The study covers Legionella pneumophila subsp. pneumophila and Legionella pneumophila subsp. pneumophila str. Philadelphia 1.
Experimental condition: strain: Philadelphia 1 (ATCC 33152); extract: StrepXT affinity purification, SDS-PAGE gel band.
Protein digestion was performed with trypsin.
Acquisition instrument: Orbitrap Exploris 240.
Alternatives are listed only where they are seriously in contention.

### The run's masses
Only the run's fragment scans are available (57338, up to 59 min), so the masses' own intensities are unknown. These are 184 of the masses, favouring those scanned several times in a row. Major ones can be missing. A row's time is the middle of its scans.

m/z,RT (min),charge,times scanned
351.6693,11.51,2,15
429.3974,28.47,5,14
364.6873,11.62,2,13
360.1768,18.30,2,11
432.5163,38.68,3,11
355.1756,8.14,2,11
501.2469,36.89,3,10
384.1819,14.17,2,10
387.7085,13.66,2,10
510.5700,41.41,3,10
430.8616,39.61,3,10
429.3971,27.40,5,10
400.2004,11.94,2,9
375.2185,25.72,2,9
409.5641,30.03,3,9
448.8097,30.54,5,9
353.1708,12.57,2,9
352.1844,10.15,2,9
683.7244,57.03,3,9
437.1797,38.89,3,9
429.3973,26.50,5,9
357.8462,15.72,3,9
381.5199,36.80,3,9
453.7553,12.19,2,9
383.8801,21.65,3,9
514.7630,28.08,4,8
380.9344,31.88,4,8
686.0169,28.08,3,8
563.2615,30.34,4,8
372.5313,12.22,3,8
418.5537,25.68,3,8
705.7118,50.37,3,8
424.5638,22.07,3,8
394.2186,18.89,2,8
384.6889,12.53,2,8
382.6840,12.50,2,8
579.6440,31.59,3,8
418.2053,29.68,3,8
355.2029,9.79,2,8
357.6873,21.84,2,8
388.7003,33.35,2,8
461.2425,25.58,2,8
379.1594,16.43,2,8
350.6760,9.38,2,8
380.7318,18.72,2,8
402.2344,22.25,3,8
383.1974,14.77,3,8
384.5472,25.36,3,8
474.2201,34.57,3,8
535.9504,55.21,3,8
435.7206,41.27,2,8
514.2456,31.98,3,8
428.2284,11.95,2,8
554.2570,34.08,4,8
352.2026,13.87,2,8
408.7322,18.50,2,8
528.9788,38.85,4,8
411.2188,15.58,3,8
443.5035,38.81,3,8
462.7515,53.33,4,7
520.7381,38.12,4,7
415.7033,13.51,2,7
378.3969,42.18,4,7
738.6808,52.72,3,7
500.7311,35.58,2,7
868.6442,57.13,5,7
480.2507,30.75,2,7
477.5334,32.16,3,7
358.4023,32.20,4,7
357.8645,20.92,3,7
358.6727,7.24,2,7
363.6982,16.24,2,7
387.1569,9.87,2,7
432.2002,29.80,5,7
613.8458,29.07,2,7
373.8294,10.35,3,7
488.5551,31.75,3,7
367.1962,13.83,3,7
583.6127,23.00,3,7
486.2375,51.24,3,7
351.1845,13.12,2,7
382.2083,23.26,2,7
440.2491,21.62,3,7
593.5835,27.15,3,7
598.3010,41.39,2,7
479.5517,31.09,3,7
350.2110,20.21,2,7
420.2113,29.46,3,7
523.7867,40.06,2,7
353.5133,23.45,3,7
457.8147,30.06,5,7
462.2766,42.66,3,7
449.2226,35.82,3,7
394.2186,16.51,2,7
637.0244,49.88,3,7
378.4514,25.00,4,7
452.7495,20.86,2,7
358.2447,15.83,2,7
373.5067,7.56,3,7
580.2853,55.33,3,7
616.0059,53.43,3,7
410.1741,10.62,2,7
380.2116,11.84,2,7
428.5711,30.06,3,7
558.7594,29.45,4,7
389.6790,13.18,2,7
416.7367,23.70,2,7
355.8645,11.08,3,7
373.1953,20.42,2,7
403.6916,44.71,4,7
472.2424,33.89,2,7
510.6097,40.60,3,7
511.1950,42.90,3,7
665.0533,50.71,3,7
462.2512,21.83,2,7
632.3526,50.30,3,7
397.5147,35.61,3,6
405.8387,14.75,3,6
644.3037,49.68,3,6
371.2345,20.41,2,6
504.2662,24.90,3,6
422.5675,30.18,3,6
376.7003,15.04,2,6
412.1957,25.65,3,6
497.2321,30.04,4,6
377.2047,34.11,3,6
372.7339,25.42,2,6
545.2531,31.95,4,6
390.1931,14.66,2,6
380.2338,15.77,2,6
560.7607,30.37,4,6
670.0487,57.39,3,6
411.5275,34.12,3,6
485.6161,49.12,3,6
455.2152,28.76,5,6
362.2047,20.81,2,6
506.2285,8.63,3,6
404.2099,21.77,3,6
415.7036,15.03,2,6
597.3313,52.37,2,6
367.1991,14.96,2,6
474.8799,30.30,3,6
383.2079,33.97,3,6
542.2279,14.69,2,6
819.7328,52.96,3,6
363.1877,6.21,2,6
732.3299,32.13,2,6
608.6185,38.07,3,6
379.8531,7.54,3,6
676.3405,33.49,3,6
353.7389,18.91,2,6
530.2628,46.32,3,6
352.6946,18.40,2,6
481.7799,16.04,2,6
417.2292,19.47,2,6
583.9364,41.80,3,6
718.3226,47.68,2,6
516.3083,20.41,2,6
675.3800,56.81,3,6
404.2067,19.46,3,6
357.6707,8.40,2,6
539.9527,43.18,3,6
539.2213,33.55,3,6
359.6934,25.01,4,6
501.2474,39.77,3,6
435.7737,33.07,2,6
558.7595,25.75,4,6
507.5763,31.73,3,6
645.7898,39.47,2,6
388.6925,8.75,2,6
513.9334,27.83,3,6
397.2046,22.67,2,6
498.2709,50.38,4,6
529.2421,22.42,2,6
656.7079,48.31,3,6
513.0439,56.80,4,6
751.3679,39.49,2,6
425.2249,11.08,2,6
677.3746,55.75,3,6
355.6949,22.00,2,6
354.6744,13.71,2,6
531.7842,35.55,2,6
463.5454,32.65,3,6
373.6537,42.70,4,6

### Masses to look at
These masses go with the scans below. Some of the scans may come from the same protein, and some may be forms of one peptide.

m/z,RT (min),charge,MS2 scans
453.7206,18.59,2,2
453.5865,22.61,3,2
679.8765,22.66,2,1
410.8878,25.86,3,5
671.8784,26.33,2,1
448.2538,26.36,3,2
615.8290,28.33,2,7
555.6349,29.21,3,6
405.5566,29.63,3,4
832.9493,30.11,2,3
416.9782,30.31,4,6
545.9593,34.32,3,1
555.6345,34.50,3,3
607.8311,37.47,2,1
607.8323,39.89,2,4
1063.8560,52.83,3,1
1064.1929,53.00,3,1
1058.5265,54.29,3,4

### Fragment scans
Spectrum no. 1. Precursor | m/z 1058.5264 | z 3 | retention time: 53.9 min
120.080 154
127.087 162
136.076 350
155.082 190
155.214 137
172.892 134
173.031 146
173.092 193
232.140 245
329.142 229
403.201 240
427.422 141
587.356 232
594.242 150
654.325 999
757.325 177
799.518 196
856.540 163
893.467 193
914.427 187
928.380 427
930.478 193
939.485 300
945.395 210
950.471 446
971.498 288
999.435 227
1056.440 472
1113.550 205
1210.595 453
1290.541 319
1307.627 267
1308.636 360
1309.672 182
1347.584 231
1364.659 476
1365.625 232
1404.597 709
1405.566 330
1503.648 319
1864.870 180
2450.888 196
Rank 1: MVTAVANANVPKFTIIVGGSFGAGNYAMC[+57.0215]GR (prob. 90%)
Protein: Propionyl CoA carboxylase beta subunit (lpg1827, Q5ZUH1)
Peak assignments:
1404.60  y14
1056.44  y10
928.38  y8
136.08  Y immonium
1503.65  y15
1290.54  y12
971.50  b10
232.14  y2
403.20  b4
587.36  int PKFTI
757.33  y6
120.08  F immonium
594.24  y5

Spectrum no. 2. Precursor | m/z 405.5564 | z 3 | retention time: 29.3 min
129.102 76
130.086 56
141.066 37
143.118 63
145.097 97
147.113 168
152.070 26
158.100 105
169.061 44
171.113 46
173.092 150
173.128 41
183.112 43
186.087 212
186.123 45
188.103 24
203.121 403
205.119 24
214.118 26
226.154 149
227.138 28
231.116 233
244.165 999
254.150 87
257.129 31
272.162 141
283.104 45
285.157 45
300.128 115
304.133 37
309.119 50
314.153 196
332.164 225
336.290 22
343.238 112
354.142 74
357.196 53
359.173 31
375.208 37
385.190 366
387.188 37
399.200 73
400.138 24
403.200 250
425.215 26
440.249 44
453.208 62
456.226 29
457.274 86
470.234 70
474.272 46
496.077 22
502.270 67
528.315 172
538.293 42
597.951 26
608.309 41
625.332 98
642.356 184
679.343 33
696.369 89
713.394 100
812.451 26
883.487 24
Rank 1: MVTAVANANVPK (prob. 99%)
Protein: Propionyl CoA carboxylase beta subunit (lpg1827, Q5ZUH1)
Peak assignments:
244.17  y2
203.12  a2
385.19  b4-H2O
403.20  b4
231.12  b2
332.16  b3
186.09  int AN
314.15  b3-H2O
642.36  y6
528.32  y5
147.11  y1
173.09  int TA
226.15  y2-H2O
272.16  int VTA
300.13  int NAN
343.24  y3
713.39  y7
625.33  y6-NH3
145.10  int TA-CO
696.37  y7-NH3
254.15  int VTA-H2O
457.27  y4
129.10  y1-H2O
399.20  int NANV
502.27  b5
143.12  int AV-CO
130.09  y1-NH3
357.20  y7 2+
474.27  a5
171.11  int AV
186.12  int NV-CO
285.16  int VAN
440.25  y4-NH3
375.21  a4
227.14  y2-NH3
812.45  y8
214.12  int NV
883.49  y9

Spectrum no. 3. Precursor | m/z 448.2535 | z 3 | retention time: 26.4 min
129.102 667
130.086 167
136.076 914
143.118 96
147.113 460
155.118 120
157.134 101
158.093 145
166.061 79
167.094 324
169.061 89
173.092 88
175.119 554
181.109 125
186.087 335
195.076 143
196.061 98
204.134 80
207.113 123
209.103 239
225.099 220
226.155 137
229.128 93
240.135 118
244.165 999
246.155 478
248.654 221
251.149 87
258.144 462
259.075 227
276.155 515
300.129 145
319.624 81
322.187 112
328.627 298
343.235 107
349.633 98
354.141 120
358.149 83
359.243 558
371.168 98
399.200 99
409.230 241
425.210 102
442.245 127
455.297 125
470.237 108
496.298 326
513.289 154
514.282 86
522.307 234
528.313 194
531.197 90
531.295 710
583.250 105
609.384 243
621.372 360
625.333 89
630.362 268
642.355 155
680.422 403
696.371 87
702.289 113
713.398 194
Against scan 2, this peptide measures about 128.09 Da heavier. Recurring here: that scan's y1, y2, y3, y5, y6 and y7. Moved by the same mass: that scan's b4 to 531.30 (b5 here), b5 to 630.36 (b6 here).
Rank 1: KMVTAVANANVPK (prob. 99%)
Protein: Propionyl CoA carboxylase beta subunit (lpg1827, Q5ZUH1)
Peak assignments:
244.17  y2
531.30  b5
129.10  y1-H2O
147.11  y1
630.36  b6
713.40  y7
528.31  y5
130.09  y1-NH3
642.36  y6
513.29  b5-H2O
300.13  int NAN
226.16  y2-H2O
343.24  y3
399.20  int NANV
371.17  int ANAN
625.33  y6-NH3
696.37  y7-NH3

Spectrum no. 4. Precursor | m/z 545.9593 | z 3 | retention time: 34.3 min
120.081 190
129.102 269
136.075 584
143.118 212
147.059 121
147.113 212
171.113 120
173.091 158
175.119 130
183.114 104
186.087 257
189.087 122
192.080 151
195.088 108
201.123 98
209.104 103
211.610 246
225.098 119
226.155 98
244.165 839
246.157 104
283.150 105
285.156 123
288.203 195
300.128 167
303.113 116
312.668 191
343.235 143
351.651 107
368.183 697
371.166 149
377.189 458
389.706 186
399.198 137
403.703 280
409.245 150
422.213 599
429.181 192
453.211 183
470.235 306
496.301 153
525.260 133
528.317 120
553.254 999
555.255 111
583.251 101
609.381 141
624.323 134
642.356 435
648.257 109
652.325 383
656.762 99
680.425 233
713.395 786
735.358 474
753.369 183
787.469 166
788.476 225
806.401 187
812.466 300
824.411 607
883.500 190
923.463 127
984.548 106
Against scan 3, the neutral mass is about 293.12 Da heavier. Recurring here: that scan's y1, y2, y3, y5, y6 and y7. Moved by the same mass: scan 3's b5 to 824.41 (b8 here), b6 to 923.46 (b9 here).
Rank 1: HGAK[+27.9949]MVTAVANANVPK (prob. 90%)
Protein: Propionyl CoA carboxylase beta subunit (lpg1827, Q5ZUH1)
Peak assignments:
553.25  b5
244.17  y2
713.40  y7
368.18  b7-H2O 2+
824.41  b8
422.21  b4
735.36  b7-H2O
377.19  b7 2+
642.36  y6
652.33  b6
812.47  y8
403.70  b8-H2O 2+
129.10  y1-H2O
186.09  int AN
211.61  b4 2+
143.12  int AV-CO
147.11  y1
883.50  y9
806.40  b8-H2O
753.37  b7
300.13  int NAN
173.09  int TA
371.17  int ANAN
343.24  y3
399.20  int NANV
525.26  a5
923.46  b9
285.16  int GAK[+27.9949]
528.32  y5
171.11  int AV
195.09  b2
984.55  y10
183.11  int VT-H2O
201.12  int VT
226.16  y2-H2O

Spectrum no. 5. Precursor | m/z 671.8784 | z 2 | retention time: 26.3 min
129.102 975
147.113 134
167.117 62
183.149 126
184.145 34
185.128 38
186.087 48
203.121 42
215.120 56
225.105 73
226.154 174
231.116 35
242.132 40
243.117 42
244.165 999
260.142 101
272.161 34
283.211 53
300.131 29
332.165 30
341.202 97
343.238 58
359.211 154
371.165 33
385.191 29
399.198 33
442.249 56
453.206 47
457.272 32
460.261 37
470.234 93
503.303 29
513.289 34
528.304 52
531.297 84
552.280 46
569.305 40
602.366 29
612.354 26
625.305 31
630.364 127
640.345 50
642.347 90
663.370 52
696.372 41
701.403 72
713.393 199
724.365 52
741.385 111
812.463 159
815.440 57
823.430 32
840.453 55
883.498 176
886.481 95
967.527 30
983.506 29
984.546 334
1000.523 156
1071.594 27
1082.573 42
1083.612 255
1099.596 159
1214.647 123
The same neutral mass as scan 3, at another charge and at about the same time. The peaks in common include scan 3's b5, b6, y1, y2, y3, y5, y6 and y7.
Rank 1: KMVTAVANANVPK (prob. 99%)
Protein: Propionyl CoA carboxylase beta subunit (lpg1827, Q5ZUH1)
Peak assignments:
244.17  y2
129.10  y1-H2O
984.55  y10
1083.61  y11
713.39  y7
883.50  y9
226.15  y2-H2O
1099.60  b11
812.46  y8
1000.52  b10
359.21  b3
147.11  y1
630.36  b6
1214.65  y12
260.14  b2
341.20  b3-H2O
886.48  b9
642.35  y6
531.30  b5
701.40  b7
343.24  y3
815.44  b8
442.25  y9 2+
528.30  y5
663.37  p-NH3 2+
186.09  int AN
203.12  int MV-CO
243.12  b2-NH3
1082.57  b11-NH3
696.37  y7-NH3
242.13  b2-H2O
460.26  b4
231.12  int MV
513.29  b5-H2O
272.16  int VTA
399.20  int NANV
371.17  int ANAN
457.27  y4
332.17  int MVT
967.53  y10-NH3
300.13  int NAN
983.51  b10-NH3
602.37  a6
503.30  a5
1071.59  a11
612.35  b6-H2O

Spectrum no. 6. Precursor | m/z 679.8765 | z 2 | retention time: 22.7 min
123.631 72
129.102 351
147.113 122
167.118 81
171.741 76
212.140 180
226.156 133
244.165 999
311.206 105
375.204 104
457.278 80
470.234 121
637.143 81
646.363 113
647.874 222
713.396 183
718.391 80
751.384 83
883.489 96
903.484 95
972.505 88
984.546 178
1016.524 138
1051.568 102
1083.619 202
Against scan 5, this peptide measures about 16.00 Da heavier. The peaks in common include scan 5's y1, y2, y4, y7, y9, y10 and y11. Shifted by that mass: that scan's b3 to 375.20, b6 to 646.36, b10 to 1016.52.
Rank 1: KM[+15.9949]VTAVANANVPK (prob. 99%)
Protein: Propionyl CoA carboxylase beta subunit (lpg1827, Q5ZUH1)
Peak assignments:
244.17  y2
129.10  y1-H2O
647.87  p-CH4SO 2+
1083.62  y11
713.40  y7
212.14  b2-CH4SO
984.55  y10
1016.52  b10
226.16  y2-H2O
147.11  y1
646.36  b6
311.21  b3-CH4SO
375.20  b3
883.49  y9
457.28  y4

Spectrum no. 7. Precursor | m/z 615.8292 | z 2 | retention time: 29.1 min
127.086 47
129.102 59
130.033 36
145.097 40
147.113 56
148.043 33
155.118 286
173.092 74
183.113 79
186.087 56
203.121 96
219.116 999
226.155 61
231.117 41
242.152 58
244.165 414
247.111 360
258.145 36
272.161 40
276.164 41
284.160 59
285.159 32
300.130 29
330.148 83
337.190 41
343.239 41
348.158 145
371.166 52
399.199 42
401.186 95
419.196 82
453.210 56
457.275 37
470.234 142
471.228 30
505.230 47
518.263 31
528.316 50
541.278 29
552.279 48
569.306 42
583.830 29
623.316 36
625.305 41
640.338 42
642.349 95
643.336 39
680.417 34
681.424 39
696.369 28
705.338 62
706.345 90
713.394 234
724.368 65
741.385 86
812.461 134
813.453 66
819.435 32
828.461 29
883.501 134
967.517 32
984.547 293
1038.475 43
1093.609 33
Against scan 2, the neutral mass is about 16.00 Da heavier. The peaks in common include scan 2's y1, y2, y4, y5, y7, y8 and y9. Shifted by that mass: that scan's b2 to 247.11, b3 to 348.16, b4 to 419.20, b5 to 518.26.
Rank 1: M[+15.9949]VTAVANANVPK (prob. 99%)
Protein: Propionyl CoA carboxylase beta subunit (lpg1827, Q5ZUH1)
Peak assignments:
219.12  a2
244.17  y2
247.11  b2
984.55  y10
713.39  y7
348.16  b3
883.50  y9
812.46  y8
401.19  b4-H2O
330.15  b3-H2O
419.20  b4
183.11  b2-CH4SO
173.09  int TA
226.16  y2-H2O
284.16  b3-CH4SO
129.10  y1-H2O
242.15  int AVA
147.11  y1
186.09  int AN
371.17  int ANAN
528.32  y5
399.20  int NANV
145.10  int TA-CO
272.16  int VTA
457.28  y4
967.52  y10-NH3
518.26  b5
300.13  int NAN
583.83  p-CH4SO 2+
696.37  y7-NH3

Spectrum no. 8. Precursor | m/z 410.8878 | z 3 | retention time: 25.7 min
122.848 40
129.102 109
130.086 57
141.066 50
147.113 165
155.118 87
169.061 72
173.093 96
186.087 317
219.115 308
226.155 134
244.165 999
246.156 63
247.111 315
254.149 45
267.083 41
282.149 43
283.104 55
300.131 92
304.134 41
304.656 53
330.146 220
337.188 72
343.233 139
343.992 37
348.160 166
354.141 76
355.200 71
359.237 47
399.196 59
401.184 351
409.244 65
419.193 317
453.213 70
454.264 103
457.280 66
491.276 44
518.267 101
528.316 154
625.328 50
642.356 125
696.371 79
Same neutral mass as scan 7, at another charge, but 3 min earlier. The peaks in common include that scan's b2, b3, b4, b5, y1, y2, y4 and y5.
Rank 1: M[+15.9949]VTAVANANVPK (prob. 99%)
Protein: Propionyl CoA carboxylase beta subunit (lpg1827, Q5ZUH1)
Peak assignments:
244.17  y2
401.18  b4-H2O
419.19  b4
186.09  int AN
247.11  b2
219.12  a2
330.15  b3-H2O
348.16  b3
147.11  y1
528.32  y5
343.23  y3
226.16  y2-H2O
642.36  y6
129.10  y1-H2O
454.26  b5-CH4SO
518.27  b5
173.09  int TA
300.13  int NAN
696.37  y7-NH3
355.20  b4-CH4SO
457.28  y4
399.20  int NANV
130.09  y1-NH3
625.33  y6-NH3

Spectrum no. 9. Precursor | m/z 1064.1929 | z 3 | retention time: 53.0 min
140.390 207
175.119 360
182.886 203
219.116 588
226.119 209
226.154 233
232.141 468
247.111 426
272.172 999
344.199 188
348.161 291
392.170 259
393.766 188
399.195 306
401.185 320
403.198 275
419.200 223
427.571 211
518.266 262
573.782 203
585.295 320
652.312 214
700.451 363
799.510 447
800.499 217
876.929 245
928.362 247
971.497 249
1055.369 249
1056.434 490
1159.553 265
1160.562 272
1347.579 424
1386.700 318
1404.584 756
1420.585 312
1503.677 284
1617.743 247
Rank 1: M[+15.9949]VTAVANANVPKFTIIVGGSFGAGNYAMC[+57.0215]GR at M+1 (prob. 85%); alternatively something unlisted (prob. 15%)
Protein: Propionyl CoA carboxylase beta subunit (lpg1827, Q5ZUH1)
Peak assignments:
1404.58  y14
219.12  a2
1056.43  y10
232.14  y2
247.11  b2
1347.58  y13
175.12  y1
401.19  b4-H2O
348.16  b3
518.27  b5
392.17  y3
928.36  y8
226.15  int PK
419.20  b4

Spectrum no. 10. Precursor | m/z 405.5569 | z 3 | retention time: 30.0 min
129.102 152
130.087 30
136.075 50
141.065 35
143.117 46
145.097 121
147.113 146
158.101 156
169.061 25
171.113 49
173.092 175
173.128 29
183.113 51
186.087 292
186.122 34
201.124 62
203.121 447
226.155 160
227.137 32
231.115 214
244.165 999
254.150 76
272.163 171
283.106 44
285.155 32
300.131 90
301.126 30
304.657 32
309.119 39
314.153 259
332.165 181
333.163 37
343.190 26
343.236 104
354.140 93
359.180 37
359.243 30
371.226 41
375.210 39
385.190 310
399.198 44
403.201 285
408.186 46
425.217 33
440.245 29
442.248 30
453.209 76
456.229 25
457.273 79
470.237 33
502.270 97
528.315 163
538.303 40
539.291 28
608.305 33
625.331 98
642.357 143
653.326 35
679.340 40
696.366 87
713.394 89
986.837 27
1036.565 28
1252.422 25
The same precursor as scan 2. The peaks in common include that scan's b5, y1, y2, y3, y4, y5, y6 and y7.
Rank 1: MVTAVANANVPK (prob. 99%)
Protein: Propionyl CoA carboxylase beta subunit (lpg1827, Q5ZUH1)
Peak assignments:
244.17  y2
203.12  a2
385.19  b4-H2O
186.09  int AN
403.20  b4
314.15  b3-H2O
231.12  b2
332.17  b3
173.09  int TA
272.16  int VTA
528.32  y5
226.16  y2-H2O
129.10  y1-H2O
147.11  y1
642.36  y6
145.10  int TA-CO
343.24  y3
625.33  y6-NH3
502.27  b5
300.13  int NAN
713.39  y7
696.37  y7-NH3
457.27  y4
254.15  int VTA-H2O
201.12  int VT
183.11  int VT-H2O
171.11  int AV
143.12  int AV-CO
399.20  int NANV
371.23  int VTAV
285.16  int VAN
227.14  y2-NH3
130.09  y1-NH3
173.13  int VT-CO

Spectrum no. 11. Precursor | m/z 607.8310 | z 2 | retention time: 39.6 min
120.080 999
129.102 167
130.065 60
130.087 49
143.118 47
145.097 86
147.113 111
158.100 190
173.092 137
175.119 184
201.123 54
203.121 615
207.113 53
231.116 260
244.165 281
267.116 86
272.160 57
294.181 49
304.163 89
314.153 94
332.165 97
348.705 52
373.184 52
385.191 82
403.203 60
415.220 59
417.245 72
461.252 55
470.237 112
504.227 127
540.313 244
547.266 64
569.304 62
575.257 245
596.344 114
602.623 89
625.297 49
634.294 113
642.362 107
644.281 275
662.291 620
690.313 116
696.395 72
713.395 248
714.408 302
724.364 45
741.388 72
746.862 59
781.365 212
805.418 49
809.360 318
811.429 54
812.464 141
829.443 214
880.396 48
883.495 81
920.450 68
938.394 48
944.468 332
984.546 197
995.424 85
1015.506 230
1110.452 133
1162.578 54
The same neutral mass as scan 2, at another charge, but 10 min later. Shared peaks include scan 2's b3, b4, y1, y2, y6, y7, y8 and y9.
Rank 1: MVTAVANANVPK (prob. 99%)
Protein: Propionyl CoA carboxylase beta subunit (lpg1827, Q5ZUH1)
Peak assignments:
203.12  a2
244.17  y2
231.12  b2
713.40  y7
984.55  y10
129.10  y1-H2O
812.46  y8
147.11  y1
642.36  y6
332.17  b3
314.15  b3-H2O
385.19  b4-H2O
883.50  y9
403.20  b4
272.16  int VTA
130.09  y1-NH3

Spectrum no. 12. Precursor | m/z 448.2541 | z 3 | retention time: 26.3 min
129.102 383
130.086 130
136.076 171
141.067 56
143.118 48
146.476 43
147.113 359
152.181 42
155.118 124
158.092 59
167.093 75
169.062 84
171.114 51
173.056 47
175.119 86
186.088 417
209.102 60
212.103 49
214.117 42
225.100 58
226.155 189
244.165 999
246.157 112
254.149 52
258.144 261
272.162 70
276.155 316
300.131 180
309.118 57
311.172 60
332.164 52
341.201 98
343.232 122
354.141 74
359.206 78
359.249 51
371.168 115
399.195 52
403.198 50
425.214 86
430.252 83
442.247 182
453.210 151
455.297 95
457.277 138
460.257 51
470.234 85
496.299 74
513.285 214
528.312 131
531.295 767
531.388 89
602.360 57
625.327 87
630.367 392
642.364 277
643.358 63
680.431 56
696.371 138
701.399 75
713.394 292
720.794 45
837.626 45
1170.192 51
The same neutral mass as scan 5, in a different charge state and at about the same time. The peaks in common include scan 5's b7, y1, y2, y3, y4, y5, y7 and y9 2+.
Rank 1: KMVTAVANANVPK (prob. 99%)
Protein: Propionyl CoA carboxylase beta subunit (lpg1827, Q5ZUH1)
Peak assignments:
244.17  y2
531.30  b5
186.09  int AN
630.37  b6
129.10  y1-H2O
147.11  y1
713.39  y7
642.36  y6
513.29  b5-H2O
226.16  y2-H2O
442.25  y9 2+
300.13  int NAN
457.28  y4
696.37  y7-NH3
528.31  y5
130.09  y1-NH3
343.23  y3
371.17  int ANAN
341.20  b3-H2O
625.33  y6-NH3
359.21  b3
701.40  b7
272.16  int VTA
311.17  int NVP
158.09  int AN-CO
332.16  int MVT
399.20  int NANV
254.15  int VTA-H2O
171.11  int AV
460.26  b4
403.20  int MVTA
143.12  int AV-CO
214.12  int NV

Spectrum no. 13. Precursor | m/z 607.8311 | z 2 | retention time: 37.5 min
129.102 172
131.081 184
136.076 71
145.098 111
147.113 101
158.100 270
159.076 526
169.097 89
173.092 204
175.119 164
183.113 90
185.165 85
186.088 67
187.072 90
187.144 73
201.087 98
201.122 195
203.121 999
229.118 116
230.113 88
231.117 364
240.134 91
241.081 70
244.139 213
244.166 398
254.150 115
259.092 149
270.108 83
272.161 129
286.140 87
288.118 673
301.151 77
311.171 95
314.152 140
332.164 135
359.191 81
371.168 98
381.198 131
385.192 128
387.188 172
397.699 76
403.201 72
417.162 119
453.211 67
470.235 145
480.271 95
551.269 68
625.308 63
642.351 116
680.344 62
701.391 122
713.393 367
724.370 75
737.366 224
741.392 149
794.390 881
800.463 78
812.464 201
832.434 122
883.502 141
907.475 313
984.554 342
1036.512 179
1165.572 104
Same precursor as scan 11, but 2 min earlier. Shared peaks include scan 11's b3, b4, y1, y2, y7, y8, y9 and y10.
Rank 1: MVTAVANANVPK (prob. 99%)
Protein: Propionyl CoA carboxylase beta subunit (lpg1827, Q5ZUH1)
Peak assignments:
203.12  a2
244.17  y2
713.39  y7
231.12  b2
984.55  y10
812.46  y8
129.10  y1-H2O
883.50  y9
314.15  b3-H2O
332.16  b3
272.16  int VTA
385.19  b4-H2O
254.15  int VTA-H2O
147.11  y1
371.17  int ANAN
311.17  int NVP
403.20  b4

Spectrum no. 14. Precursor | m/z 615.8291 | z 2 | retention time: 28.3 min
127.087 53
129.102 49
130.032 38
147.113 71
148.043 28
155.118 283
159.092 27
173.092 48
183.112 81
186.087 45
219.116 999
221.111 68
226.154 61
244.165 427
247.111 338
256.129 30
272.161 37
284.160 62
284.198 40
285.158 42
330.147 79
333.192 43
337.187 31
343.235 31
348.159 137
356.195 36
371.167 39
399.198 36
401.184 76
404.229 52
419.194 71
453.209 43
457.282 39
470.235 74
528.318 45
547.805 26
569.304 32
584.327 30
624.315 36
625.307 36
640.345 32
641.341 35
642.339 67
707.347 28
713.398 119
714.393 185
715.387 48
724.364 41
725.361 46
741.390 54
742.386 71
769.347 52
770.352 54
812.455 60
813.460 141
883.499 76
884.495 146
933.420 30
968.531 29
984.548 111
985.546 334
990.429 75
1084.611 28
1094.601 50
Same precursor as scan 7. The peaks in common include that scan's y1, y2, y4, y5, y7, y8, y9 and y10.
Rank 1: M[+15.9949]VTAVANANVPK (prob. 99%)
Protein: Propionyl CoA carboxylase beta subunit (lpg1827, Q5ZUH1)
Peak assignments:
219.12  a2
244.17  y2
247.11  b2
348.16  b3
713.40  y7
984.55  y10
183.11  b2-CH4SO
330.15  b3-H2O
401.18  b4-H2O
883.50  y9
419.19  b4
147.11  y1
284.16  b3-CH4SO
226.15  y2-H2O
812.46  y8
129.10  y1-H2O
173.09  int TA
528.32  y5
186.09  int AN
285.16  int VAN
371.17  int ANAN
457.28  y4
272.16  int VTA
356.20  int AVAN
399.20  int NANV
343.24  y3

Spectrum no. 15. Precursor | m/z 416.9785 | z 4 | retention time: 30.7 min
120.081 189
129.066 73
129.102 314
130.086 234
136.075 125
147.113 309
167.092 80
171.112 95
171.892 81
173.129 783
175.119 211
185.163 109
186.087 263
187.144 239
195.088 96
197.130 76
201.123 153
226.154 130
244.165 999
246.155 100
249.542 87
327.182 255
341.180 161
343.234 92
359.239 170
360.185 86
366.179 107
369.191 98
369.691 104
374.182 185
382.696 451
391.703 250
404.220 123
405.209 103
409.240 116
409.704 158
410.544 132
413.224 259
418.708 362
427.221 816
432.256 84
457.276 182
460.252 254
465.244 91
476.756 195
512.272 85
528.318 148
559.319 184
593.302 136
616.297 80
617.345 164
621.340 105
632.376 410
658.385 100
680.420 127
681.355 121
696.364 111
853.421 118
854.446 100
Rank 1: HGAK[+57.0215]MVTAVANANVPK (prob. 45%); alternatively [+57.0215]-HGAKMVTAVANANVPK (prob. 15%); alternatively H[+57.0215]GAKMVTAVANANVPK (prob. 5%); alternatively something unlisted (prob. 35%)
Localization is not certain.
Protein: Propionyl CoA carboxylase beta subunit (lpg1827, Q5ZUH1), if the peptide is right
Peak assignments, assuming the first:
244.17  y2
427.22  b8 2+
173.13  int VT-CO
382.70  b7-H2O 2+
418.71  b8-NH3 2+
129.10  y1-H2O
147.11  y1
186.09  int AN
391.70  b7 2+
130.09  y1-NH3
476.76  b9 2+
457.28  y4
341.18  b6 2+
201.12  int VT
528.32  y5
226.15  y2-H2O
681.36  b6
696.36  y7-NH3
195.09  b2
171.11  int AV
343.23  y3
512.27  b10 2+
167.09  a2
197.13  int VP
129.07  int GA

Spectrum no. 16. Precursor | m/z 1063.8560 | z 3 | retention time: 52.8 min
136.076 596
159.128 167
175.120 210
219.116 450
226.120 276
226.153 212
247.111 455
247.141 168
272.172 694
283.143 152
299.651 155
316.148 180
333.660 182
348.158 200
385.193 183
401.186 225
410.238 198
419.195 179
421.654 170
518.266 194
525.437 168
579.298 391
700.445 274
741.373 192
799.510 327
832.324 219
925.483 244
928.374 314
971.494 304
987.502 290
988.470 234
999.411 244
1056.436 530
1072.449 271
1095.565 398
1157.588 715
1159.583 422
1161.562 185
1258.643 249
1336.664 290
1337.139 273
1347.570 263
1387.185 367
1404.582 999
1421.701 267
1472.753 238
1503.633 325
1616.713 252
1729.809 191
Compared with scan 1, this peptide measures about 15.99 Da heavier. The peaks in common include that scan's y8, y10, y14 and y15. Shifted by that mass: scan 1's b4 to 419.20, b10 to 987.50.
Rank 1: M[+15.9949]VTAVANANVPKFTIIVGGSFGAGNYAMC[+57.0215]GR (prob. 90%)
Protein: Propionyl CoA carboxylase beta subunit (lpg1827, Q5ZUH1)
Peak assignments:
1404.58  y14
136.08  Y immonium
1056.44  y10
247.11  b2
219.12  a2
1503.63  y15
928.37  y8
987.50  b10
1336.66  y26 2+
1421.70  y28 2+
1347.57  y13
1616.71  y16
999.41  y9
401.19  b4-H2O
226.15  int PK
175.12  y1
348.16  b3
518.27  b5
1729.81  y17
419.20  b4

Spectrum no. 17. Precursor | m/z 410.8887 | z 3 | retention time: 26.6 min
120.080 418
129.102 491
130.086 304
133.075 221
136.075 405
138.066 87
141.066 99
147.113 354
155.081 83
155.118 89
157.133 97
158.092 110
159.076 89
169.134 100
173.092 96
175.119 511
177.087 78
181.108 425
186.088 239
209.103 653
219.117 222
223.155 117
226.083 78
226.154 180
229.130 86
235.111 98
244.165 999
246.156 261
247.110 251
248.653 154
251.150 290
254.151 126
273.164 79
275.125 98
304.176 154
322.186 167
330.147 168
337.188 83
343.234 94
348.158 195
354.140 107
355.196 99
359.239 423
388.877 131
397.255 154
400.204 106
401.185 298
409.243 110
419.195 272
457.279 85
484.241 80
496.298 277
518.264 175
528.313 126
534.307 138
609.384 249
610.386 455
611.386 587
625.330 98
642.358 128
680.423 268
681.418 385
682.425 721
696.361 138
The same neutral mass as scan 7, in a different charge state, but 2 min earlier. Shared peaks include scan 7's b2, b3, b4, b5, y1, y2, y4 and y5.
Rank 1: M[+15.9949]VTAVANANVPK (prob. 99%)
Protein: Propionyl CoA carboxylase beta subunit (lpg1827, Q5ZUH1)
Peak assignments:
244.17  y2
129.10  y1-H2O
147.11  y1
130.09  y1-NH3
401.19  b4-H2O
419.20  b4
247.11  b2
219.12  a2
348.16  b3
226.15  y2-H2O
518.26  b5
330.15  b3-H2O
696.36  y7-NH3
642.36  y6
528.31  y5
355.20  b4-CH4SO
625.33  y6-NH3
343.23  y3
457.28  y4

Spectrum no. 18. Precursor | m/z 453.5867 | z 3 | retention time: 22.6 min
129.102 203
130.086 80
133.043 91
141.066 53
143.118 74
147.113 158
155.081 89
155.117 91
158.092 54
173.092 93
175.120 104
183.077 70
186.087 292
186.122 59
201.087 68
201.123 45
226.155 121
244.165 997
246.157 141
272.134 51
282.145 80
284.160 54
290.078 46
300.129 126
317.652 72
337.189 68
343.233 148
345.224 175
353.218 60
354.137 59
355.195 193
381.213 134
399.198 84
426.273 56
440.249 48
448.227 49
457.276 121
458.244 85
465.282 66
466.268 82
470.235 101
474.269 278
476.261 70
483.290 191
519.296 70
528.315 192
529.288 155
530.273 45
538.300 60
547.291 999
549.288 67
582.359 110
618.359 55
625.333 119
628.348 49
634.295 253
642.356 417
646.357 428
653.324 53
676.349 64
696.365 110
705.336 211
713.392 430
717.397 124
The same neutral mass as scan 6, at another charge and at about the same time. Recurring here: scan 6's b6, y1, y2, y4 and y7.
Rank 1: KM[+15.9949]VTAVANANVPK (prob. 99%)
Protein: Propionyl CoA carboxylase beta subunit (lpg1827, Q5ZUH1)
Peak assignments:
547.29  b5
244.17  y2
713.39  y7
646.36  b6
642.36  y6
186.09  int AN
129.10  y1-H2O
528.32  y5
483.29  b5-CH4SO
147.11  y1
343.23  y3
300.13  int NAN
717.40  b7
226.16  y2-H2O
457.28  y4
625.33  y6-NH3
696.37  y7-NH3
582.36  b6-CH4SO
173.09  int TA
155.08  int TA-H2O
458.24  b4-H2O
399.20  int NANV
130.09  y1-NH3
519.30  a5
549.29  b11-H2O 2+
158.09  int AN-CO
628.35  b6-H2O
440.25  y4-NH3
201.12  int VT

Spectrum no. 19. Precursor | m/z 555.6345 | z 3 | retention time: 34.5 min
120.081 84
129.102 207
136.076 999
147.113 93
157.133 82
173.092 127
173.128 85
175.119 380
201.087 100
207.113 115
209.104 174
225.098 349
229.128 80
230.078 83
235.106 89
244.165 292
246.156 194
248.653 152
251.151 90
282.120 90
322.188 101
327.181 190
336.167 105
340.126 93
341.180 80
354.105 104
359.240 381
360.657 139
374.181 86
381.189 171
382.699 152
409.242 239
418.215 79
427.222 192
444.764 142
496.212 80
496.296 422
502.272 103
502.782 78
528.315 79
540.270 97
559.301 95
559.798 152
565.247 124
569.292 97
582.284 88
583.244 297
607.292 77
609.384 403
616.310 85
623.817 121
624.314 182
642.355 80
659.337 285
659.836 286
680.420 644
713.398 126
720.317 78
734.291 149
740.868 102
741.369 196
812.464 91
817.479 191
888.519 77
Rank 1: HGAK[+57.0215]MVTAVANANVPK (prob. 20%); alternatively H[+57.0215]GAKMVTAVANANVPK (prob. 10%); alternatively [+57.0215]-HGAKMVTAVANANVPK (prob. 5%); alternatively something unlisted (prob. 65%)
Localization is not certain.
Protein: Propionyl CoA carboxylase beta subunit (lpg1827, Q5ZUH1), if the peptide is right
Peak assignments, assuming the first:
244.17  y2
129.10  y1-H2O
427.22  b8 2+
382.70  b7-H2O 2+
713.40  y7
569.29  b11 2+
147.11  y1
812.46  y8
582.28  b5
341.18  b6 2+
642.36  y6
418.22  b8-H2O 2+
528.32  y5

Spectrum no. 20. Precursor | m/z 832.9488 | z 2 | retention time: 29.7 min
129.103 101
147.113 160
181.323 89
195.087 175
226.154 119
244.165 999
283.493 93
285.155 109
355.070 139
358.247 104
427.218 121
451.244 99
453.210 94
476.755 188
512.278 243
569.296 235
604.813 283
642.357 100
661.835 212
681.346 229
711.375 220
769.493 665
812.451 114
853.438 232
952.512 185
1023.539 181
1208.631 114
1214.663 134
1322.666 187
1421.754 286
Compared with scan 4, this peptide measures about 29.03 Da heavier. Shared peaks include scan 4's b2, y1, y2, y6 and y8. Moved by the same mass: that scan's b4 to 451.24, b6 to 681.35, b8 to 853.44, b9 to 952.51.
Rank 1: HGAK[+57.0215]MVTAVANANVPK (prob. 65%); alternatively H[+57.0215]GAKMVTAVANANVPK (prob. 10%); alternatively something unlisted (prob. 25%)
Localization is not certain.
Protein: Propionyl CoA carboxylase beta subunit (lpg1827, Q5ZUH1), if the peptide is right
Peak assignments, assuming the first:
244.17  y2
1421.75  b14
604.81  b12 2+
512.28  b10 2+
569.30  b11 2+
853.44  b8
681.35  b6
711.38  b14 2+
661.84  b13 2+
476.76  b9 2+
1322.67  b13
952.51  b9
1023.54  b10
195.09  b2
147.11  y1
1214.66  y12
427.22  b8 2+
226.15  y2-H2O
1208.63  b12
812.45  y8
285.16  int VAN
129.10  y1-H2O
642.36  y6
451.24  b4

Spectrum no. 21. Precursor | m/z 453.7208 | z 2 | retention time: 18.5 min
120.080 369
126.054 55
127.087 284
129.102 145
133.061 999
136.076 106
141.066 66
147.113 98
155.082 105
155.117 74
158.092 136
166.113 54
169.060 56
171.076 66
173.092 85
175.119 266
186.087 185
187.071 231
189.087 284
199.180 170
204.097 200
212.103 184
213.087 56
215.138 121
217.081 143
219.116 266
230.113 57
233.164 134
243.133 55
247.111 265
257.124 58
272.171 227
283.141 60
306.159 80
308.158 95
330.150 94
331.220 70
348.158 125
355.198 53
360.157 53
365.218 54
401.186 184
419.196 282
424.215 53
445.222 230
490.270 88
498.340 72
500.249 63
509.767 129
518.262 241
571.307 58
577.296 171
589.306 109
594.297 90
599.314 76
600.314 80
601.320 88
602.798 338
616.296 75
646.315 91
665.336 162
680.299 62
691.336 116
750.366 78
Relative to scan 8, this peptide measures about 324.21 Da lighter. Recurring here: scan 8's b2, b3, b4 and b5. Moved by the same mass: scan 8's y4 to 133.06 (y1 here), y5 to 204.10 (y2 here).
Rank 1: M[+15.9949]VTAVANAN (prob. 99%)
Protein: Propionyl CoA carboxylase beta subunit (lpg1827, Q5ZUH1)
Peak assignments:
133.06  y1
419.20  b4
219.12  a2
247.11  b2
518.26  b5
187.07  y2-NH3
204.10  y2
186.09  y2-H2O
401.19  b4-H2O
348.16  b3
589.31  b6
330.15  b3-H2O
490.27  a5
500.25  b5-H2O
257.12  int ANA
355.20  b4-CH4SO

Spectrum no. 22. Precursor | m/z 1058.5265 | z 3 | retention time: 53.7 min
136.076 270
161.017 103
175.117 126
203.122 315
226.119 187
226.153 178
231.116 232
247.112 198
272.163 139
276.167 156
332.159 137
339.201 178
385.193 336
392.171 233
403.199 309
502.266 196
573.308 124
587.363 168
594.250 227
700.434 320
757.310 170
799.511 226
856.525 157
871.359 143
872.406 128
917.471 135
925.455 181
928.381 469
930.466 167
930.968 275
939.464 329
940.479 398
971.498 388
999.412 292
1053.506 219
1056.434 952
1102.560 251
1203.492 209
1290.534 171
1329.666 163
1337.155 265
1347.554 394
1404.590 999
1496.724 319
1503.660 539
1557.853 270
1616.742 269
The same precursor as scan 1 and at about the same time. Recurring here: scan 1's b10, y5, y6, y8, y10, y12, y14 and y15.
Rank 1: MVTAVANANVPKFTIIVGGSFGAGNYAMC[+57.0215]GR (prob. 99%)
Protein: Propionyl CoA carboxylase beta subunit (lpg1827, Q5ZUH1)
Peak assignments:
1404.59  y14
1056.43  y10
1503.66  y15
928.38  y8
1347.55  y13
971.50  b10
385.19  b4-H2O
700.43  int PKFTII
203.12  a2
403.20  b4
999.41  y9
1557.85  b15
136.08  Y immonium
1616.74  y16
392.17  y3
231.12  b2
594.25  y5
1053.51  y20 2+
1203.49  y11
502.27  b5
226.15  int PK
1290.53  y12
757.31  y6
871.36  y7
272.16  int VTA
332.16  b3
175.12  y1
573.31  b6

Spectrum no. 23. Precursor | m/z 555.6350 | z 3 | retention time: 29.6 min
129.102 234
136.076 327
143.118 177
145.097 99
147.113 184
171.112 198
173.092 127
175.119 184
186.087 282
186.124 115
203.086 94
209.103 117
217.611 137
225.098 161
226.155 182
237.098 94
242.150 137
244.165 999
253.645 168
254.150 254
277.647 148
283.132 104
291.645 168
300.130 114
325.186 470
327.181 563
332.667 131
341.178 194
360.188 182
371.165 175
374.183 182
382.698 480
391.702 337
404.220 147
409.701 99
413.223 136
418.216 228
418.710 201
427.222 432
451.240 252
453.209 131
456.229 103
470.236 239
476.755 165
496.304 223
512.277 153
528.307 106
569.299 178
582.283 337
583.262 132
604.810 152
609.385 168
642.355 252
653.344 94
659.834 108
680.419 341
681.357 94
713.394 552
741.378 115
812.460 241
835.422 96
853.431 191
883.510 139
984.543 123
Rank 1: HGAK[+57.0215]MVTAVANANVPK (prob. 40%); alternatively H[+57.0215]GAKMVTAVANANVPK (prob. 20%); alternatively [+57.0215]-HGAKMVTAVANANVPK (prob. 10%); alternatively something unlisted (prob. 30%)
Localization is not certain.
Protein: Propionyl CoA carboxylase beta subunit (lpg1827, Q5ZUH1), if the peptide is right
Peak assignments, assuming the first:
244.17  y2
713.39  y7
382.70  b7-H2O 2+
427.22  b8 2+
391.70  b7 2+
582.28  b5
186.09  int AN
451.24  b4
642.36  y6
812.46  y8
129.10  y1-H2O
418.22  b8-H2O 2+
418.71  b8-NH3 2+
171.11  int AV
341.18  b6 2+
853.43  b8
147.11  y1
226.16  y2-H2O
569.30  b11 2+
143.12  int AV-CO
371.17  int ANAN
291.65  b5 2+
476.76  b9 2+
512.28  b10 2+
604.81  b12 2+
883.51  y9
217.61  b4-NH3 2+
242.15  int AVA
332.67  b6-NH3 2+
173.09  int TA
984.54  y10
300.13  int NAN
528.31  y5
283.13  b5-NH3 2+
145.10  int TA-CO
835.42  b8-H2O
681.36  b6

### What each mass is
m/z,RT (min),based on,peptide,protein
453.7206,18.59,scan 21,M[+15.9949]VTAVANAN,Propionyl CoA carboxylase beta subunit (Q5ZUH1)
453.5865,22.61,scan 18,KM[+15.9949]VTAVANANVPK,Propionyl CoA carboxylase beta subunit (Q5ZUH1)
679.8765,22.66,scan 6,KM[+15.9949]VTAVANANVPK,Propionyl CoA carboxylase beta subunit (Q5ZUH1)
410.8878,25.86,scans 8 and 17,M[+15.9949]VTAVANANVPK,Propionyl CoA carboxylase beta subunit (Q5ZUH1)
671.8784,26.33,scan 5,KMVTAVANANVPK,Propionyl CoA carboxylase beta subunit (Q5ZUH1)
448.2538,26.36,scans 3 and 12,KMVTAVANANVPK,Propionyl CoA carboxylase beta subunit (Q5ZUH1)
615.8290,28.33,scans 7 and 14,M[+15.9949]VTAVANANVPK,Propionyl CoA carboxylase beta subunit (Q5ZUH1)
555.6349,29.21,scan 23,HGAK[+57.0215]MVTAVANANVPK (only a guess),"Propionyl CoA carboxylase beta subunit (Q5ZUH1), if the peptide is right"
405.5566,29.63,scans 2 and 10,MVTAVANANVPK,Propionyl CoA carboxylase beta subunit (Q5ZUH1)
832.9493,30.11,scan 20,HGAK[+57.0215]MVTAVANANVPK (uncertain),"Propionyl CoA carboxylase beta subunit (Q5ZUH1), if the peptide is right"
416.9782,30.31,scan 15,HGAK[+57.0215]MVTAVANANVPK (only a guess),"Propionyl CoA carboxylase beta subunit (Q5ZUH1), if the peptide is right"
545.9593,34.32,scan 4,HGAK[+27.9949]MVTAVANANVPK,Propionyl CoA carboxylase beta subunit (Q5ZUH1)
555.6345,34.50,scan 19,HGAK[+57.0215]MVTAVANANVPK (only a guess),"Propionyl CoA carboxylase beta subunit (Q5ZUH1), if the peptide is right"
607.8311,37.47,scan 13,MVTAVANANVPK,Propionyl CoA carboxylase beta subunit (Q5ZUH1)
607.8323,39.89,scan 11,MVTAVANANVPK,Propionyl CoA carboxylase beta subunit (Q5ZUH1)
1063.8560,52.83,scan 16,M[+15.9949]VTAVANANVPKFTIIVGGSFGAGNYAMC[+57.0215]GR,Propionyl CoA carboxylase beta subunit (Q5ZUH1)
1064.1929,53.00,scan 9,M[+15.9949]VTAVANANVPKFTIIVGGSFGAGNYAMC[+57.0215]GR at M+1,Propionyl CoA carboxylase beta subunit (Q5ZUH1)
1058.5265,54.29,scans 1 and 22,MVTAVANANVPKFTIIVGGSFGAGNYAMC[+57.0215]GR,Propionyl CoA carboxylase beta subunit (Q5ZUH1)

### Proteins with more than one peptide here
- Scans 1, 2, 3, 4, 5, 6, 7, 8, 9, 10, 11, 12, 13, 14, 16, 17, 18, 21 and 22: 5 peptides of Propionyl CoA carboxylase beta subunit (lpg1827, Q5ZUH1). These scans cover residues 393-427 of its 535 residues. Scans 15, 19, 20 and 23 may belong here too.